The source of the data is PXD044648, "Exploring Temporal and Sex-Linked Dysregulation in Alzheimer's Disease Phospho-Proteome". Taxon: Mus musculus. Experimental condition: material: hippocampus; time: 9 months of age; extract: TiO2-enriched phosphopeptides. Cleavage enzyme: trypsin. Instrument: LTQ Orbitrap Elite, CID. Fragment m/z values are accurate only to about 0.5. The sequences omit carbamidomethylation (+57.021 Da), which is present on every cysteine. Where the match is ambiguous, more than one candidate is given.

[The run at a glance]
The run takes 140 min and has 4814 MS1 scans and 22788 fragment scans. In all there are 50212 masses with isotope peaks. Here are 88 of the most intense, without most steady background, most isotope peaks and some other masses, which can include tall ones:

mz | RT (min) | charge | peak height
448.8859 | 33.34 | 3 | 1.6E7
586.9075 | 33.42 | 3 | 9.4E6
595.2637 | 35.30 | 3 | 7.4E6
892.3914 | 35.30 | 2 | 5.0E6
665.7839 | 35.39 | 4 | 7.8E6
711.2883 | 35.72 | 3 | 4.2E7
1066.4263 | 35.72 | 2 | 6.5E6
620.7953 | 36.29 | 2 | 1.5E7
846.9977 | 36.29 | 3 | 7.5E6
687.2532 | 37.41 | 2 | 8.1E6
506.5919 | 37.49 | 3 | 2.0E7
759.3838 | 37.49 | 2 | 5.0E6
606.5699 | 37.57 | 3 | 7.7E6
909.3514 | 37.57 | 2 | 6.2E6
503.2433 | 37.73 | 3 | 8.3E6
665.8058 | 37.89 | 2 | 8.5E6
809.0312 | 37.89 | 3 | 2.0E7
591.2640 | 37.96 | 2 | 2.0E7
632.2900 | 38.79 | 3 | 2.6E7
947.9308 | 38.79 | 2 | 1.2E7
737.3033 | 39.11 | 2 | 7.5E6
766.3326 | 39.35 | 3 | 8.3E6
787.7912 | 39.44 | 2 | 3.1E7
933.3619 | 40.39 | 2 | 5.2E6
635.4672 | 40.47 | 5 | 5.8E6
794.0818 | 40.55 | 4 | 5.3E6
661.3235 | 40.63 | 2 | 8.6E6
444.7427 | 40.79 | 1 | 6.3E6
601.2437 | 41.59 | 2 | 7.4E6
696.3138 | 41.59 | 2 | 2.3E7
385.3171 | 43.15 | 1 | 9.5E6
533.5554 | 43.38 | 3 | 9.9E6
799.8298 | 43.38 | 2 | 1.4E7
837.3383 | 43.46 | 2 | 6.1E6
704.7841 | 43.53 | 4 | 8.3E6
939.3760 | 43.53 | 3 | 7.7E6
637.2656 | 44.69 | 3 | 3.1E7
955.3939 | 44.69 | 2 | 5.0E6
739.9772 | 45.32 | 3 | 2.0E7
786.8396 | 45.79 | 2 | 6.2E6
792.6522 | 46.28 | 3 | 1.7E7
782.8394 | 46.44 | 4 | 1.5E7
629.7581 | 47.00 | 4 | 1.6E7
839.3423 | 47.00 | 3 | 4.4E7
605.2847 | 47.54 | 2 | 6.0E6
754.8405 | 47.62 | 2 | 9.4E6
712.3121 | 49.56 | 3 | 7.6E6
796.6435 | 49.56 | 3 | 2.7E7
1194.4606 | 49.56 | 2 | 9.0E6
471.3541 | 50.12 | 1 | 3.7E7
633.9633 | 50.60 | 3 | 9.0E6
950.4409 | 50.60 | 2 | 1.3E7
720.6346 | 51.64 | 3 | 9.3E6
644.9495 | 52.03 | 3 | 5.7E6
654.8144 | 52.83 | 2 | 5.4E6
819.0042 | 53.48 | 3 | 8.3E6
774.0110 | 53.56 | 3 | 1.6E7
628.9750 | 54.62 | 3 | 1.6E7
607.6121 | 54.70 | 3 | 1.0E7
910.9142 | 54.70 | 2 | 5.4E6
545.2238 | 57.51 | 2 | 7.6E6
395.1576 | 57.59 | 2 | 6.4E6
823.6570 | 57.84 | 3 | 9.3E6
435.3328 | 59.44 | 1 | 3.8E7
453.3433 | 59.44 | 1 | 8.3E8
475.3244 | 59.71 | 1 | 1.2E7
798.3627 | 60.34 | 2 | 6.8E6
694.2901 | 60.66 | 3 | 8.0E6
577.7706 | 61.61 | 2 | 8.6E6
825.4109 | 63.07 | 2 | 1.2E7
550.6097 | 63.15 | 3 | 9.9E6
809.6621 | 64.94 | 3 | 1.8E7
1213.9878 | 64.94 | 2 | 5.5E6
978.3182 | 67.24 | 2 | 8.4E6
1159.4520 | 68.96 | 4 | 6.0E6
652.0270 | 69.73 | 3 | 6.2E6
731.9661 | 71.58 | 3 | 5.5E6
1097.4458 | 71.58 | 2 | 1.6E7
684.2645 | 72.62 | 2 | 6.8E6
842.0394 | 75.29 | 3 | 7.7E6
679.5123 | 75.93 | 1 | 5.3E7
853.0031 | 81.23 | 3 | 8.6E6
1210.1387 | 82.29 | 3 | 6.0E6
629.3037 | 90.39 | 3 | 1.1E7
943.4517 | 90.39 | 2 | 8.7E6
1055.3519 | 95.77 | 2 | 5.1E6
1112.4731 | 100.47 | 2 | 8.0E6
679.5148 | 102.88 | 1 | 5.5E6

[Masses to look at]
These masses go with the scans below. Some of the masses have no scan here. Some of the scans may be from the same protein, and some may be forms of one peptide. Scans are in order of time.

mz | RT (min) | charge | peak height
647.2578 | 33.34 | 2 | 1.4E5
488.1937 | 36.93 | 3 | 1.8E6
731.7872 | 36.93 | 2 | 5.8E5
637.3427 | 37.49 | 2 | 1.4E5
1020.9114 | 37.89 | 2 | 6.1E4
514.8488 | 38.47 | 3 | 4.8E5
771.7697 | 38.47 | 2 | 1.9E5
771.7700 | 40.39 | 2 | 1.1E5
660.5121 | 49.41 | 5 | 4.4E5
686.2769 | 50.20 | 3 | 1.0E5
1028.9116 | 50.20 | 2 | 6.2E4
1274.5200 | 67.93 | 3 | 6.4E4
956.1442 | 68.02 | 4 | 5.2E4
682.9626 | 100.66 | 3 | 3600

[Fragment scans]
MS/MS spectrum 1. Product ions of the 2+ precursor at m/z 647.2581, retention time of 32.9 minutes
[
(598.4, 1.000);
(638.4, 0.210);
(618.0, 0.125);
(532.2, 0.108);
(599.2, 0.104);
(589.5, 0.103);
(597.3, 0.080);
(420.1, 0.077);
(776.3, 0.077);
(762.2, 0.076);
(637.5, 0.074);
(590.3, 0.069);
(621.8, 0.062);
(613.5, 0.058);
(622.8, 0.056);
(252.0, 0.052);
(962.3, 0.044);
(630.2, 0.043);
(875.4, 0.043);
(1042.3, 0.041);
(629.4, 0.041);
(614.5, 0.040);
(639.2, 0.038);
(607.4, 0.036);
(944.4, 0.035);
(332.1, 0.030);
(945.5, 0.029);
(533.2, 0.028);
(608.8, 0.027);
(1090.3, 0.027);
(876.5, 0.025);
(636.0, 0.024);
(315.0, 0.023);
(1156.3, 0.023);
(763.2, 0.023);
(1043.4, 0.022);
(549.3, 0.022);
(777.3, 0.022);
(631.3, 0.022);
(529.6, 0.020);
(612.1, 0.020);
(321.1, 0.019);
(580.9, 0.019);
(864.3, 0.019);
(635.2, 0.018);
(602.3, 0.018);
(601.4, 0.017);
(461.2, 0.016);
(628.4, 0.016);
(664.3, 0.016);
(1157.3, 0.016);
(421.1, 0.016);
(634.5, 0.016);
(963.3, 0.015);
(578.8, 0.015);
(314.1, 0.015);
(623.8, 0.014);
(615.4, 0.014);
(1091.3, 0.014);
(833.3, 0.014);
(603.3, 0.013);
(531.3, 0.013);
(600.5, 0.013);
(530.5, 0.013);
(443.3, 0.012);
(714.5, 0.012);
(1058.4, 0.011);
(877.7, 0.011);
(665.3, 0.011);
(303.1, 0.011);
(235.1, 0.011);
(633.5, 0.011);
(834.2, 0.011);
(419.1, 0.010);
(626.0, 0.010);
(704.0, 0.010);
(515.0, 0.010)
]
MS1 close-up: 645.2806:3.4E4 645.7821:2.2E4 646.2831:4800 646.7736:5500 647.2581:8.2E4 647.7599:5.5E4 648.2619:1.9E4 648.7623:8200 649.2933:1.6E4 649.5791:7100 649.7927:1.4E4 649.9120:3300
Identified fragments: y_3 +QGK = 332.1, y_5 +AE = 532.2, y_7 +ED = 776.3, y_8 +V = 875.4, y_9 +S[Phospho] = 1042.3, y_10 +N = 1156.3, b_2 +HN = 252.0, b_6 = 762.2, b_8 +AE = 962.3, b_9 +Q = 1090.3, y_10-H3PO4 = 1058.4, b_3-H3PO4 = 321.1, b_4-H3PO4 = 420.1, b_5-H3PO4 = 549.3, b_6-H3PO4 = 664.3, b_8-H3PO4 = 864.3, p-H3PO4++ = 598.4, p-H2O++ = 638.4, b_4-H3PO4 iso1 = 421.1, y_5 iso1 = 533.2, b_6 iso1 = 763.2, y_7 iso1 = 777.3, y_8 iso1 = 876.5, b_8 iso1 = 963.3, y_9 iso1 = 1043.4, b_9 iso1 = 1091.3, y_10 iso1 = 1157.3
Interpretation: HNS[Phospho]VEDAEQGK
Match confidence: 0.99

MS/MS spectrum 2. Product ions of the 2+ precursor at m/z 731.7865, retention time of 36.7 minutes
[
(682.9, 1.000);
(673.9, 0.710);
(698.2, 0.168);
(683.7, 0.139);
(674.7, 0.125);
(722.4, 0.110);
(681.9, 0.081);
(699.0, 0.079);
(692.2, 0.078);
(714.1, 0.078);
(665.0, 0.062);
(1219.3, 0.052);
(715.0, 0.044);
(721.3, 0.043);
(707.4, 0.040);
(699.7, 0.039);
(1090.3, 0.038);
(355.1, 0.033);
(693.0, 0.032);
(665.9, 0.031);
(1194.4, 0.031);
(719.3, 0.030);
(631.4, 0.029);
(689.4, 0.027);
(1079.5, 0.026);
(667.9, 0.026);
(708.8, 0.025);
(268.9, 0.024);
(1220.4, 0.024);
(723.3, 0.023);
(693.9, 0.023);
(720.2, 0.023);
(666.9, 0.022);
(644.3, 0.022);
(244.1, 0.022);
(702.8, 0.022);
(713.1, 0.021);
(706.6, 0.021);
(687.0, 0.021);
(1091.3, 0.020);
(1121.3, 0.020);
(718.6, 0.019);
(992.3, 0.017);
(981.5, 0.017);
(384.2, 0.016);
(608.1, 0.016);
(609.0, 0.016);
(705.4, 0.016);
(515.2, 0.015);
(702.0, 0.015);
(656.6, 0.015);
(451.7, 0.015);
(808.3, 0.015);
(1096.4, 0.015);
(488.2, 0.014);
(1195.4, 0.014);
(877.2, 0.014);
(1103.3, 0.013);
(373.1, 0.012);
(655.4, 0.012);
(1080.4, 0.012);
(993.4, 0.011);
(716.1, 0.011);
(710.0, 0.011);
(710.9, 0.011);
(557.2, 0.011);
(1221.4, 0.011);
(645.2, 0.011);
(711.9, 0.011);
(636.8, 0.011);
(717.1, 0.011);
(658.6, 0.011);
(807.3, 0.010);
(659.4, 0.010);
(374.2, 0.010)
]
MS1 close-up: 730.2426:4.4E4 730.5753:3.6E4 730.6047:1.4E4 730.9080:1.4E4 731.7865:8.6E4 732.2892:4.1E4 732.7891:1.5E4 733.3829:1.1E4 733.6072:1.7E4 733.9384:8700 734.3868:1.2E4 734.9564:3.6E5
Identified fragments: y_2 +PK = 244.1, y_9 = 1079.5, y_10 +D = 1194.4, b_2 +MH = 268.9, b_6 = 721.3, b_9 +SS[Phospho]D = 1090.3, b_10 +E = 1219.3, y_3-H2O = 355.1, y_6-H3PO4 = 644.3, y_9-H3PO4 = 981.5, y_10-H3PO4 = 1096.4, b_10-H3PO4 = 1121.3, p-H3PO4++ = 682.9, p-H2O++ = 722.4, y_6-H3PO4 iso1 = 645.2, y_9 iso1 = 1080.4, b_9 iso1 = 1091.3, y_10 iso1 = 1195.4, b_10 iso1 = 1220.4
Interpretation: MHDSHLSS[Phospho]DEPK
Match confidence: 0.95

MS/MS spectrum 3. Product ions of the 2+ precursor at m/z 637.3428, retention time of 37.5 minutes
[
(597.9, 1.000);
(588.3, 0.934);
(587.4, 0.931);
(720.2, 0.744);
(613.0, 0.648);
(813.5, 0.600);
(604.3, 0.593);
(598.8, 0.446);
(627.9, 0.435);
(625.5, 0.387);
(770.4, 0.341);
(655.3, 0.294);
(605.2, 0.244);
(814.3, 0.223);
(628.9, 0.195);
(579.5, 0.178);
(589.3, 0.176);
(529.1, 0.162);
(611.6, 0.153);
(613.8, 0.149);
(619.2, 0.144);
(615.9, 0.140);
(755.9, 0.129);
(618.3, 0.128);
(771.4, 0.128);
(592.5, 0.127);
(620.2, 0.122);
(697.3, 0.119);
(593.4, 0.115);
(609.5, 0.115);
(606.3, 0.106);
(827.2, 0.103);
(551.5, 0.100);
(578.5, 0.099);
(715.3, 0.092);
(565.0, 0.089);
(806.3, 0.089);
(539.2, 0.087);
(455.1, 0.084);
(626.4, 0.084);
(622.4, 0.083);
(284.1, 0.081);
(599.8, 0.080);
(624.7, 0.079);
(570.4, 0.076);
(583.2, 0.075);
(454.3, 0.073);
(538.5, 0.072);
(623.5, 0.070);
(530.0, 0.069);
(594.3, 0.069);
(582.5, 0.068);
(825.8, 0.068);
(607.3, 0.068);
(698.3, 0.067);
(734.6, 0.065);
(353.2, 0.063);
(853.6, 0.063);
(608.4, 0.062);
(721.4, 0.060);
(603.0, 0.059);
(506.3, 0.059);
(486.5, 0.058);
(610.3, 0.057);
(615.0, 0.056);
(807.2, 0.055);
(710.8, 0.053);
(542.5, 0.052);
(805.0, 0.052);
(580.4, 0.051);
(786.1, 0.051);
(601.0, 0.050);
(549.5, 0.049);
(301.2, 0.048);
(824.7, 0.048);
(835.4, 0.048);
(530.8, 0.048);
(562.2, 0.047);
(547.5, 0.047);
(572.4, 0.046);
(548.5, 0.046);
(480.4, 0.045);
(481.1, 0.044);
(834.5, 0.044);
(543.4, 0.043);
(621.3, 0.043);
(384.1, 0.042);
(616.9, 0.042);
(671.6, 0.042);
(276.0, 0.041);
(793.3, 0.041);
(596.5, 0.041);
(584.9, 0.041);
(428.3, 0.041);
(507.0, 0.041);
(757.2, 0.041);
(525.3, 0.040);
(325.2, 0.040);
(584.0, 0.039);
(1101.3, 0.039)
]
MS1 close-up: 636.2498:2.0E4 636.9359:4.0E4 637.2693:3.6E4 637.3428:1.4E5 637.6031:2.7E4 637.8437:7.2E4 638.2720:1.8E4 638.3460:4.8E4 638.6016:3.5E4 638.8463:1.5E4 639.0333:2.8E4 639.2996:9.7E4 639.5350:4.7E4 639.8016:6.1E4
Identified fragments: y_3 +GPK = 301.2, y_6 +EAS = 588.3, b_2 +FK = 276.0, b_5 +VPD = 587.4, y_3-NH3 = 284.1, b_4-H2O = 454.3, p-H2O++ = 627.9, y_6 iso1 = 589.3
Interpretation: FKVPDVEASGPK
Match confidence: 0.85

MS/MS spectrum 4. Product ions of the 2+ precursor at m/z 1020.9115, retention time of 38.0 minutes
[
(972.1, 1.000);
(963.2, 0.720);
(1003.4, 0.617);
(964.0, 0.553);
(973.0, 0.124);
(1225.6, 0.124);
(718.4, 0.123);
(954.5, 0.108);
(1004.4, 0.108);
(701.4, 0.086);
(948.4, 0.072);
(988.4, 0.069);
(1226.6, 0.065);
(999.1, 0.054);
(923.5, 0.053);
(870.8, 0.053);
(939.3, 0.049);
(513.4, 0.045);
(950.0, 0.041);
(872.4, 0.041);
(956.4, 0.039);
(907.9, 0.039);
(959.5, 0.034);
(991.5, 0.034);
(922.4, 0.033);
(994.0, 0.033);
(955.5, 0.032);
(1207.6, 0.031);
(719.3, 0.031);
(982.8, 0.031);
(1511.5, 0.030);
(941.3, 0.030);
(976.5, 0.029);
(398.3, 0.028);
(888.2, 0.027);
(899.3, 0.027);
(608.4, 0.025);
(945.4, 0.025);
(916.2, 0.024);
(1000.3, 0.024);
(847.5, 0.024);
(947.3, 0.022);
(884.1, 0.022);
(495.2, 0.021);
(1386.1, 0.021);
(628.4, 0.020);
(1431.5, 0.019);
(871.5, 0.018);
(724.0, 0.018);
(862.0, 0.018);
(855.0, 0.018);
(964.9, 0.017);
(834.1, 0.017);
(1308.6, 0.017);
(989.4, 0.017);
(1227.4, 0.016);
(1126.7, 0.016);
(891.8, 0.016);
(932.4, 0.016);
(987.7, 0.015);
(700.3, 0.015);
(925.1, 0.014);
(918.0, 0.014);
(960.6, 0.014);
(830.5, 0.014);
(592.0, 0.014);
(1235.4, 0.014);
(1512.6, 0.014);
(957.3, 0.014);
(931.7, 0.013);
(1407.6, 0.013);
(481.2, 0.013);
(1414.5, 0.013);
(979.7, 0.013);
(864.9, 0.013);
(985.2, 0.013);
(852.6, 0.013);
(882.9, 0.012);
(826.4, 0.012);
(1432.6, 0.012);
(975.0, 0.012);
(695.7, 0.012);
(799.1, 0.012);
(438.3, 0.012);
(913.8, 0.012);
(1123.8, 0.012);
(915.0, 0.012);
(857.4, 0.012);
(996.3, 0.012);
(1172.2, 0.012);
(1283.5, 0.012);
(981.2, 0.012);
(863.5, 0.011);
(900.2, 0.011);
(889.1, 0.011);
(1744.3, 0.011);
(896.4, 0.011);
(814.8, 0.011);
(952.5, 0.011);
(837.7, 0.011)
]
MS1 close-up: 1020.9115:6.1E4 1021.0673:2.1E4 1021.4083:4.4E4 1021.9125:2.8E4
Identified fragments: y_5 = 513.4, y_11 = 1225.6, y_15++ = 872.4, y_5-H2O = 495.2, y_11-H2O = 1207.6, y_12-H3PO4 = 1308.6, b_6-H3PO4 = 718.4, p-H3PO4++ = 972.1, b_6-H3PO4 iso1 = 719.3, y_11 iso1 = 1226.6
Interpretation: CHAEHT[Phospho]PEEEIDHTGAK
Match confidence: 0.99

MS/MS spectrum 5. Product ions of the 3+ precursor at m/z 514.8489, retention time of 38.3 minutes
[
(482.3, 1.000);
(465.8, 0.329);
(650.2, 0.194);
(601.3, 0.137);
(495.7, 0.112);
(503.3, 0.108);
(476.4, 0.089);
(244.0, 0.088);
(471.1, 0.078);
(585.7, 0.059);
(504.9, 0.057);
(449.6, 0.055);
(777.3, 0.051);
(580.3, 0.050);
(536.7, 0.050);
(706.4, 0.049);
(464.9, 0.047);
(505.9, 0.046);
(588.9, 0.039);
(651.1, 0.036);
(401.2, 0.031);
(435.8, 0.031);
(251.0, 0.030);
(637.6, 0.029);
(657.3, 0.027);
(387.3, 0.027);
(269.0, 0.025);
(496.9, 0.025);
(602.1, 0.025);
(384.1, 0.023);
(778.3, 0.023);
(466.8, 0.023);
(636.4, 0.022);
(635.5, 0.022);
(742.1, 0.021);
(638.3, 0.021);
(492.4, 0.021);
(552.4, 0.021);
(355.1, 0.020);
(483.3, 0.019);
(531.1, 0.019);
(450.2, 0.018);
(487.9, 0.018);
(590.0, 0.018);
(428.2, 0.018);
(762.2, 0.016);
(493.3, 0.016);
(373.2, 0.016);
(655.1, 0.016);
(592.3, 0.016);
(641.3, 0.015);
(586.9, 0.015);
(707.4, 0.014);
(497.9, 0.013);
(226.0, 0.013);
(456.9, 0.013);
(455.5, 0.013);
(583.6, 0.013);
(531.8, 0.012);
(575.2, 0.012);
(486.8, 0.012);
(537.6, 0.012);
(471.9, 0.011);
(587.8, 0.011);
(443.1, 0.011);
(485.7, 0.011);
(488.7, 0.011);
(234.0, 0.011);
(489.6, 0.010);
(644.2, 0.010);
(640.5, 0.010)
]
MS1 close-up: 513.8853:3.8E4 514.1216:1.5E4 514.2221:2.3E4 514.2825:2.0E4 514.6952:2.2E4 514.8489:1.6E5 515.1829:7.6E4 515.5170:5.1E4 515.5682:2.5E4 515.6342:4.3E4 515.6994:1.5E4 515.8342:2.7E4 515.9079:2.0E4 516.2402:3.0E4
Identified fragments: y_2 +PK = 244.0, y_9++ = 580.3, y_11++ +HD = 706.4, b_2 +MH = 269.0, b_3 +D = 384.1, b_9++ = 585.7, b_10++ +E = 650.2, y_10-H3PO4++ = 588.9, y_11-H3PO4++ = 657.3, b_2-H2O = 251.0, b_7-H3PO4++ = 435.8, b_9-H3PO4++ = 536.7, b_10-H3PO4++ = 601.3, p-H3PO4+++ = 482.3
Interpretation: MHDS[Phospho]HLS[Phospho]SDEPK
Match confidence: 0.85
Competing matches: MHDS[Phospho]HLSS[Phospho]DEPK, probability 0.10
Localization is not certain.

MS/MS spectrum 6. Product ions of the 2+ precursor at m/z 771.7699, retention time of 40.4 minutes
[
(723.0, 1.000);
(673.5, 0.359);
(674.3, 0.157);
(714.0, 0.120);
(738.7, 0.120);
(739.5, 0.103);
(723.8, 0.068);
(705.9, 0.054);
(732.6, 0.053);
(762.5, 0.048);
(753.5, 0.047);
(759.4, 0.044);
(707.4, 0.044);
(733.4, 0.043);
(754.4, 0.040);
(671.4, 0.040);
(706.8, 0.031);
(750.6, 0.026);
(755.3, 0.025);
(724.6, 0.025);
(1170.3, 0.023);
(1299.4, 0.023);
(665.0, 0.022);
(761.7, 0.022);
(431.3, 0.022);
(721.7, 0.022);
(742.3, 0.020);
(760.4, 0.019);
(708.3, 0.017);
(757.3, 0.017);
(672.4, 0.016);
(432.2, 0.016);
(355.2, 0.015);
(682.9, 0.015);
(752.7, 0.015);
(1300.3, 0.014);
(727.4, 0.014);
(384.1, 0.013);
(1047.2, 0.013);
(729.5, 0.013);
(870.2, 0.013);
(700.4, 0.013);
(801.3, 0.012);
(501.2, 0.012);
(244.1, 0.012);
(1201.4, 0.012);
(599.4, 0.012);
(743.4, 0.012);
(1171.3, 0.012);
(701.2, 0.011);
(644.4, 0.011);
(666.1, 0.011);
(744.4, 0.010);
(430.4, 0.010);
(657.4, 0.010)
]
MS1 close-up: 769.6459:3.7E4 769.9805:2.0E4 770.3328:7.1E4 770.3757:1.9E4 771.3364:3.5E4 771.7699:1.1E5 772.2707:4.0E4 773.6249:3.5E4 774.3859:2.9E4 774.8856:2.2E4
Identified fragments: y_6 = 742.3, b_9 = 1170.3, b_10 +E = 1299.4, y_6-H3PO4 = 644.4, y_7-H3PO4 = 757.3, b_7-H3PO4 = 870.2, b_10-H3PO4 = 1201.4, p-H3PO4++ = 723.0, y_6 iso1 = 743.4, b_9 iso1 = 1171.3, b_10 iso1 = 1300.3
Interpretation: MHDS[Phospho]HLS[Phospho]SDEPK
Match confidence: 0.75
Competing matches: MHDS[Phospho]HLSS[Phospho]DEPK, probability 0.25
Localization is not certain.

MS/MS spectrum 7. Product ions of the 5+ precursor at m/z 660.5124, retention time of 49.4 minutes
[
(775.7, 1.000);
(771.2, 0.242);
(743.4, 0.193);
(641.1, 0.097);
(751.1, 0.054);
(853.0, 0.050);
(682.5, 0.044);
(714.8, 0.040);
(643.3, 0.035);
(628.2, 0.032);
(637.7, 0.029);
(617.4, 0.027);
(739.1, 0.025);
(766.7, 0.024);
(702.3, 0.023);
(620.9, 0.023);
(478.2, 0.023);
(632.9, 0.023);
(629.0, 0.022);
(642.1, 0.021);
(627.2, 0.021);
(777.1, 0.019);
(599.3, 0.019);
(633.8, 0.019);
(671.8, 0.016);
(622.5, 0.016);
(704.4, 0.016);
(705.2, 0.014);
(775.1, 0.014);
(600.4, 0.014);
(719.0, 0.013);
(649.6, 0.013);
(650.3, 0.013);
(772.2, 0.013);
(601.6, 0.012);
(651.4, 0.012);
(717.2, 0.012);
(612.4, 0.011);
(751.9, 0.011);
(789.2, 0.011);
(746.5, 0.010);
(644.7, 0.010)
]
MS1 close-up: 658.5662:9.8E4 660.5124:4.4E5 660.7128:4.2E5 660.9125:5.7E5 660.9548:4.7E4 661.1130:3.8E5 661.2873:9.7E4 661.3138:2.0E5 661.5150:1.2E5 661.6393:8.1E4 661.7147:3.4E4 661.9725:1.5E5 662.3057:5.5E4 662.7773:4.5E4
Identified fragments: none
Interpretation: unidentified

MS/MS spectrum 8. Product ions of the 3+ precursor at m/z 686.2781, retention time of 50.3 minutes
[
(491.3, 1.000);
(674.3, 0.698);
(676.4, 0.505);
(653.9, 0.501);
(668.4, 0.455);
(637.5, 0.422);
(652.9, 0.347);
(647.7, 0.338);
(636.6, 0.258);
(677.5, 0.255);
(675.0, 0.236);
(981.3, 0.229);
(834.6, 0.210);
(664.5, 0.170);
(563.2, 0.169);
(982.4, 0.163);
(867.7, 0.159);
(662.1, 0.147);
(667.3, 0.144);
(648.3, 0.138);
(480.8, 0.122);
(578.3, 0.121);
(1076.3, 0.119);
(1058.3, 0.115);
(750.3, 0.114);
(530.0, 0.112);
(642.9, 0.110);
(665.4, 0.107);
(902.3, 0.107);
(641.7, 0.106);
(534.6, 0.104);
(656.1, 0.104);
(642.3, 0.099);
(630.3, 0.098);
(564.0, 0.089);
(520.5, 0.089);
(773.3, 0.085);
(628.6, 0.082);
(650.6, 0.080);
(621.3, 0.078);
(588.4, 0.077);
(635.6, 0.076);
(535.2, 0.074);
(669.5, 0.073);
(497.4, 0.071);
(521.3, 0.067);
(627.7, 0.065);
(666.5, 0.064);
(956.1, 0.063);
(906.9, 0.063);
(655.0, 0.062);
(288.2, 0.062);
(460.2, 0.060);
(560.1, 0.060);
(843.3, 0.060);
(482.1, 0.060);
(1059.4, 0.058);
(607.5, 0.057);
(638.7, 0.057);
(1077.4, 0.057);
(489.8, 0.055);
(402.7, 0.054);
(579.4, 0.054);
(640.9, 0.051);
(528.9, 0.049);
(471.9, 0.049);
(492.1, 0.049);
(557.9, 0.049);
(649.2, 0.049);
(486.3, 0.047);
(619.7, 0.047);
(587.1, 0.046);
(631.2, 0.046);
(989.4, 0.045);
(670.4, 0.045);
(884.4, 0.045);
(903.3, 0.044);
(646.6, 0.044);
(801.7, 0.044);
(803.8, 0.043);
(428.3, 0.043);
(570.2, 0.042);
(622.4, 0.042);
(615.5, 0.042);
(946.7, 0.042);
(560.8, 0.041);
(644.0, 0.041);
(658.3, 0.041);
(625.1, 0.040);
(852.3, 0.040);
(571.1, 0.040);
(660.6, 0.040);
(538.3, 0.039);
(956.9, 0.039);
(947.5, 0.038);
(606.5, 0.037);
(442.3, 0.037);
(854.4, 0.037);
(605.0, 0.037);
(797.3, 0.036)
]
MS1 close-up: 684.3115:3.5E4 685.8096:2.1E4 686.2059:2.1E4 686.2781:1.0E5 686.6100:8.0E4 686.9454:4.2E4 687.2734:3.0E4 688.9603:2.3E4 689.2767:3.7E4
Identified fragments: y_6 = 630.3, y_9 +PSS[Phospho] = 981.3, y_9++ = 491.3, y_10++ +S = 534.6, y_12++ +ES = 642.9, y_14++ +SQ = 750.3, b_6 = 773.3, b_7 +E = 902.3, b_8 +S = 989.4, b_9 +S = 1076.3, b_4-H3PO4 = 460.2, b_7-H3PO4++ = 402.7, b_9-H3PO4++ = 489.8, b_10-H3PO4++ = 538.3, b_17-H3PO4++ = 906.9, y_11++ or b_10-H2O++ = 578.3, p-H3PO4+++ = 653.9, y_6 iso1 = 631.2, b_7 iso1 = 903.3, y_9 iso1 = 982.4, b_9 iso1 = 1077.4
Interpretation: KDS[Phospho]FSQESSPSS[Phospho]PSDLAK
Match confidence: 0.55
Competing matches: KDSFS[Phospho]QESSPSS[Phospho]PSDLAK, probability 0.15; KDS[Phospho]FSQESSPSSPS[Phospho]DLAK, probability 0.10
Localization is not certain.

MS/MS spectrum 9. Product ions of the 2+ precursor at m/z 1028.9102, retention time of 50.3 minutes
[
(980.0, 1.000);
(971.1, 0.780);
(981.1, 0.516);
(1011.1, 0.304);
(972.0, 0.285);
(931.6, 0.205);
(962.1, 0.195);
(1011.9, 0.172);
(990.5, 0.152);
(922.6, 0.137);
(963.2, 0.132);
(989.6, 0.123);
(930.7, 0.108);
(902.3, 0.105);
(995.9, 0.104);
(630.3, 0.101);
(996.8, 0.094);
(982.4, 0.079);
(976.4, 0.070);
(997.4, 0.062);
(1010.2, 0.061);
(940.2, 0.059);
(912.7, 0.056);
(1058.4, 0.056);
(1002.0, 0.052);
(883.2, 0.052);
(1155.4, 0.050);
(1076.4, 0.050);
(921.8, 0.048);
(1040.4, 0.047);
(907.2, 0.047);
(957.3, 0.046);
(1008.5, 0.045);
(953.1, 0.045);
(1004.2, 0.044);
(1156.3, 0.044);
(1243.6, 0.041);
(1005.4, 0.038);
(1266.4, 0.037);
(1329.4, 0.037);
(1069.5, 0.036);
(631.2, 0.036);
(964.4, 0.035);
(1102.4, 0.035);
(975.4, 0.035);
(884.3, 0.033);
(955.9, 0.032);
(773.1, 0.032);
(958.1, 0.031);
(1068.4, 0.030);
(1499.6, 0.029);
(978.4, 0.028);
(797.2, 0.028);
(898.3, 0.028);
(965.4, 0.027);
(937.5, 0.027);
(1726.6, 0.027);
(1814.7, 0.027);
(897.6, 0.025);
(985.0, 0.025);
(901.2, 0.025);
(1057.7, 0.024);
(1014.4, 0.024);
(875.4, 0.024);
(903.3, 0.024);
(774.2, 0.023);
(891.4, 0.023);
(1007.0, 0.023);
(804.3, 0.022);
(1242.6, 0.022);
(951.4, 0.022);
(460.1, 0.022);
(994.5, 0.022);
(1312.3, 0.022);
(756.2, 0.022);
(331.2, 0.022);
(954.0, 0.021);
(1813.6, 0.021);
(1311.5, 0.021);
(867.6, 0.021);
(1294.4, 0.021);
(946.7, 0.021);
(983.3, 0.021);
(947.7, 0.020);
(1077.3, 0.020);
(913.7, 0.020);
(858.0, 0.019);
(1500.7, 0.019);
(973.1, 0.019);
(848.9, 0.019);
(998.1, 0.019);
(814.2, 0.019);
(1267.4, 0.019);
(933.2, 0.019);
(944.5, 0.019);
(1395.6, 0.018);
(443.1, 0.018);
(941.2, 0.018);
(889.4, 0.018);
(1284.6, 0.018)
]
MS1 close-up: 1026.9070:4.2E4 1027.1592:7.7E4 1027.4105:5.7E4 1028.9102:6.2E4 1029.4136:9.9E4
Identified fragments: y_3 +LAK = 331.2, y_6 +PSD = 630.3, y_7 +S[Phospho] = 797.2, y_10 +SPS = 1068.4, y_14 = 1499.6, y_16 +S[Phospho]F = 1813.6, b_6 = 773.1, b_7 +E = 902.3, b_8 +S = 989.6, b_9 +S = 1076.4, b_15 = 1726.6, y_9-NH3 = 964.4, y_11-H3PO4 = 1057.7, y_12-H2O = 1266.4, b_4-H3PO4 = 460.1, b_6-NH3 = 756.2, b_7-H3PO4 = 804.3, b_8-H3PO4 = 891.4, b_8-H2O = 971.1, b_9-H3PO4 = 978.4, b_9-H2O = 1058.4, b_12-H3PO4 = 1329.4, p-H3PO4++ = 980.0, y_6 iso1 = 631.2, b_7 iso1 = 903.3, y_9-NH3 iso1 = 965.4, b_8-H2O iso1 = 972.0, b_9 iso1 = 1077.3, y_14 iso1 = 1500.7, y_16 iso1 = 1814.7
Interpretation: KDS[Phospho]FSQESSPSS[Phospho]PSDLAK
Match confidence: 0.80
Competing matches: KDS[Phospho]FSQESSPS[Phospho]SPSDLAK, probability 0.10; KDSFS[Phospho]QESSPSS[Phospho]PSDLAK, probability 0.05
Localization is not certain.

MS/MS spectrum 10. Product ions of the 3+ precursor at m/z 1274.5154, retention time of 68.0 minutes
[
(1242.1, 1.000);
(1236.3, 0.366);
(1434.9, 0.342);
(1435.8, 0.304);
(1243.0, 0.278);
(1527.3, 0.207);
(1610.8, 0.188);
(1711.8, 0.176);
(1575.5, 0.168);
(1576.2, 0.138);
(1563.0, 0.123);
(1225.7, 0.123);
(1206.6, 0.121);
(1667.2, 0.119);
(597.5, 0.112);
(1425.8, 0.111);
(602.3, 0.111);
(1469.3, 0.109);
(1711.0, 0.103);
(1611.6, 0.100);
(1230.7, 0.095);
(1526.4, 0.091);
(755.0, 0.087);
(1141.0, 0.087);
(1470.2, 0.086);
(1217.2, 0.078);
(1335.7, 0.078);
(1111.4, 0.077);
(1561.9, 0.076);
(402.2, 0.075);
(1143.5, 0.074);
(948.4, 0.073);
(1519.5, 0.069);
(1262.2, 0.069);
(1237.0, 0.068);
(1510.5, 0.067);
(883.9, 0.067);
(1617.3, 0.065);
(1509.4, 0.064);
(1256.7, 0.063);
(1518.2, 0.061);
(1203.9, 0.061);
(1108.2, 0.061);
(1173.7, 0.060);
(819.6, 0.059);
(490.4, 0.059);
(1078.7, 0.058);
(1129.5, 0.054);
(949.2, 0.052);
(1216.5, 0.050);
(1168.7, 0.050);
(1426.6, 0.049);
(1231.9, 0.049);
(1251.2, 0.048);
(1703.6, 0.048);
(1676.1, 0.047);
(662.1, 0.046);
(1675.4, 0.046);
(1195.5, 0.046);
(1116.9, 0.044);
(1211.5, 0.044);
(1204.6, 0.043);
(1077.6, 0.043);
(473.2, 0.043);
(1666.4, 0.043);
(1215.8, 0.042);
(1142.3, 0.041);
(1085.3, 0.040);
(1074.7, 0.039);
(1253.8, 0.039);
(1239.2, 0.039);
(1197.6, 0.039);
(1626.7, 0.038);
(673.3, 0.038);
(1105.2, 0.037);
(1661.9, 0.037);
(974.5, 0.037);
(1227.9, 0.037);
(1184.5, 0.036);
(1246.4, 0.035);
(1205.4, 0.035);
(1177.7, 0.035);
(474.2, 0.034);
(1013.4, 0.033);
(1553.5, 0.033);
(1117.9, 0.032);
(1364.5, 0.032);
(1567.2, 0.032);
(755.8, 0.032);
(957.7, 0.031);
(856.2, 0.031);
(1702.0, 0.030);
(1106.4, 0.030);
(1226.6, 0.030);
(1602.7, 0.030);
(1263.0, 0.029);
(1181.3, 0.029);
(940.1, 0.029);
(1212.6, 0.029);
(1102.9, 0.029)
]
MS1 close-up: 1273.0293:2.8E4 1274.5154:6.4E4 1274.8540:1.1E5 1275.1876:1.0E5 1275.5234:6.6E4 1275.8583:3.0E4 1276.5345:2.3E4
Identified fragments: y_10++ = 597.5, y_13++ +GEE = 755.0, y_16++ +EEE = 948.4, y_18++ +EE = 1077.6, y_20++ +EE = 1206.6, y_22++ +EE = 1335.7, y_24++ +PT = 1434.9, y_25++ +S[Phospho] = 1518.2, y_26++ +N = 1575.5, y_27++ +A = 1610.8, y_28++ +E = 1675.4, y_29++ +A = 1711.0, y_29+++ = 1141.0, b_3 +[Acetyl]-MEV = 402.2, b_4 +A = 473.2, b_5 +E = 602.3, b_6 +A = 673.3, y_24-H2O++ = 1425.8, y_25-H3PO4++ = 1469.3, y_26-H3PO4++ = 1526.4, y_29-H3PO4++ = 1661.9, p-H3PO4+++ = 1242.1
Interpretation: [Acetyl]-MEVAEANS[Phospho]PTEEEEEEEEEGEETISEPRPHTR
Match confidence: 0.98

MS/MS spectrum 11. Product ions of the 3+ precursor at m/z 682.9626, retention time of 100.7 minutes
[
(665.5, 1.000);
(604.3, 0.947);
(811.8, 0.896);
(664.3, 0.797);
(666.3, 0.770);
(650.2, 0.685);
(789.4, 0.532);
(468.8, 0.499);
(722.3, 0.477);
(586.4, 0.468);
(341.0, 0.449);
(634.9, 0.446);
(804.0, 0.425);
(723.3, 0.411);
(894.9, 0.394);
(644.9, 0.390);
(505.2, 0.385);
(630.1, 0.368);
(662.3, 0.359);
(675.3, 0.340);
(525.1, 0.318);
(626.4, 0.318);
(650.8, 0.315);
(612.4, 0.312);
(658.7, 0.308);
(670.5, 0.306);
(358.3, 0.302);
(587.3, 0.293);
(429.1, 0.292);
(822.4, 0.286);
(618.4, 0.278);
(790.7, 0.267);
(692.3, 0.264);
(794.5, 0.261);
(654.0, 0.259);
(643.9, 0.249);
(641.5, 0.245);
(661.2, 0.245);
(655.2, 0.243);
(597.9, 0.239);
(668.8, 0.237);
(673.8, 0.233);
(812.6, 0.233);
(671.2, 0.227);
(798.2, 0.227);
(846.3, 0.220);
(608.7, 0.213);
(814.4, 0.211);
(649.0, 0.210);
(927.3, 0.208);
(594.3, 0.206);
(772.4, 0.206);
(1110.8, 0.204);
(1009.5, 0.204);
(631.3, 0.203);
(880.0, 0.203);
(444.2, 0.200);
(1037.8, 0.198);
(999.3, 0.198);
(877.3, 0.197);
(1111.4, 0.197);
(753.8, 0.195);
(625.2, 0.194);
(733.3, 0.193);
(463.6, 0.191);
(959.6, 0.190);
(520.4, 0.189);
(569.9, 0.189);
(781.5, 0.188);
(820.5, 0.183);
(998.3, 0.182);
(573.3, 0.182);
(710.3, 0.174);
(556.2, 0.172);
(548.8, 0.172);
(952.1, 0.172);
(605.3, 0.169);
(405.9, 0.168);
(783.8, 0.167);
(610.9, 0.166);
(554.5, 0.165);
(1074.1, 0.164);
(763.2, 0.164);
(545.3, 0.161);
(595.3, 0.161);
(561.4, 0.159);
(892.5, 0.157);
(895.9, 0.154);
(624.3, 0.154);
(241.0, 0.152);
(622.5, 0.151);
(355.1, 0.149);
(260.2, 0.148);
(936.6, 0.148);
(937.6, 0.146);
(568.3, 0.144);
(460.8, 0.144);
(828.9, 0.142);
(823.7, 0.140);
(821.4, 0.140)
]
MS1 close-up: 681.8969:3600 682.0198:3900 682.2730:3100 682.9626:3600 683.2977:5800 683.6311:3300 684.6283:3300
Identified fragments: y_3 +NPK = 358.3, y_4 +M[Oxidation] = 505.2, y_5 +V = 604.3, y_6 +A = 675.3, y_7 +N = 789.4, y_8 +F = 936.6, y_8++ = 468.8, y_9++ +L = 525.1, y_11++ +EA = 625.2, b_3 +GDS = 260.2, b_7 = 798.2, b_8 +E = 927.3, b_9 +A = 998.3, b_10 +L = 1111.4, b_10++ = 556.2, b_11++ +F = 630.1, b_13++ +NA = 722.3, y_5-H2O = 586.4, p-H3PO4+++ = 650.2, y_5 iso1 = 605.3
Interpretation: GDSET[Phospho]DLEALFNAVM[Oxidation]NPK
Match confidence: 0.85
Competing matches: GDS[Phospho]ETDLEALFNAVM[Oxidation]NPK, probability 0.15
Localization is not certain.

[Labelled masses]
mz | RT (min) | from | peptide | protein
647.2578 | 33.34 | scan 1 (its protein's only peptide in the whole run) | HNS[Phospho]VEDAEQGK | Kctd4 (rests on one peptide)
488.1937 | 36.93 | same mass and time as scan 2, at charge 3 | MHDSHLSS[Phospho]DEPK | Slc1a2
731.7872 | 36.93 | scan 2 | MHDSHLSS[Phospho]DEPK | Slc1a2
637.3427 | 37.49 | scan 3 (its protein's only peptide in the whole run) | FKVPDVEASGPK | Ahnak (rests on one peptide)
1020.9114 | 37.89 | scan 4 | CHAEHT[Phospho]PEEEIDHTGAK | Hspa4l
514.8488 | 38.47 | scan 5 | MHDS[Phospho]HLS[Phospho]SDEPK (site uncertain) | Slc1a2
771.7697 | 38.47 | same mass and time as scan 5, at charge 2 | MHDS[Phospho]HLS[Phospho]SDEPK (site uncertain) | Slc1a2
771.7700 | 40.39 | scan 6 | MHDS[Phospho]HLS[Phospho]SDEPK (site uncertain) | Slc1a2
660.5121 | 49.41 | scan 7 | unknown | -
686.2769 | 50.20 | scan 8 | KDS[Phospho]FSQESSPSS[Phospho]PSDLAK (site uncertain) | Pclo
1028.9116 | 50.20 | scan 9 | KDS[Phospho]FSQESSPSS[Phospho]PSDLAK (site uncertain) | Pclo
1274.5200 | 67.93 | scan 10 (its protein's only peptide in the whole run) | [Acetyl]-MEVAEANS[Phospho]PTEEEEEEEEEGEETISEPRPHTR | Babam1 (rests on one peptide)
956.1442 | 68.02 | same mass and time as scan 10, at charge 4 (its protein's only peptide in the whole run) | [Acetyl]-MEVAEANS[Phospho]PTEEEEEEEEEGEETISEPRPHTR | Babam1 (rests on one peptide)
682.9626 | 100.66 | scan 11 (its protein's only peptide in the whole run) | GDSET[Phospho]DLEALFNAVM[Oxidation]NPK (site uncertain) | Yap1 (rests on one peptide)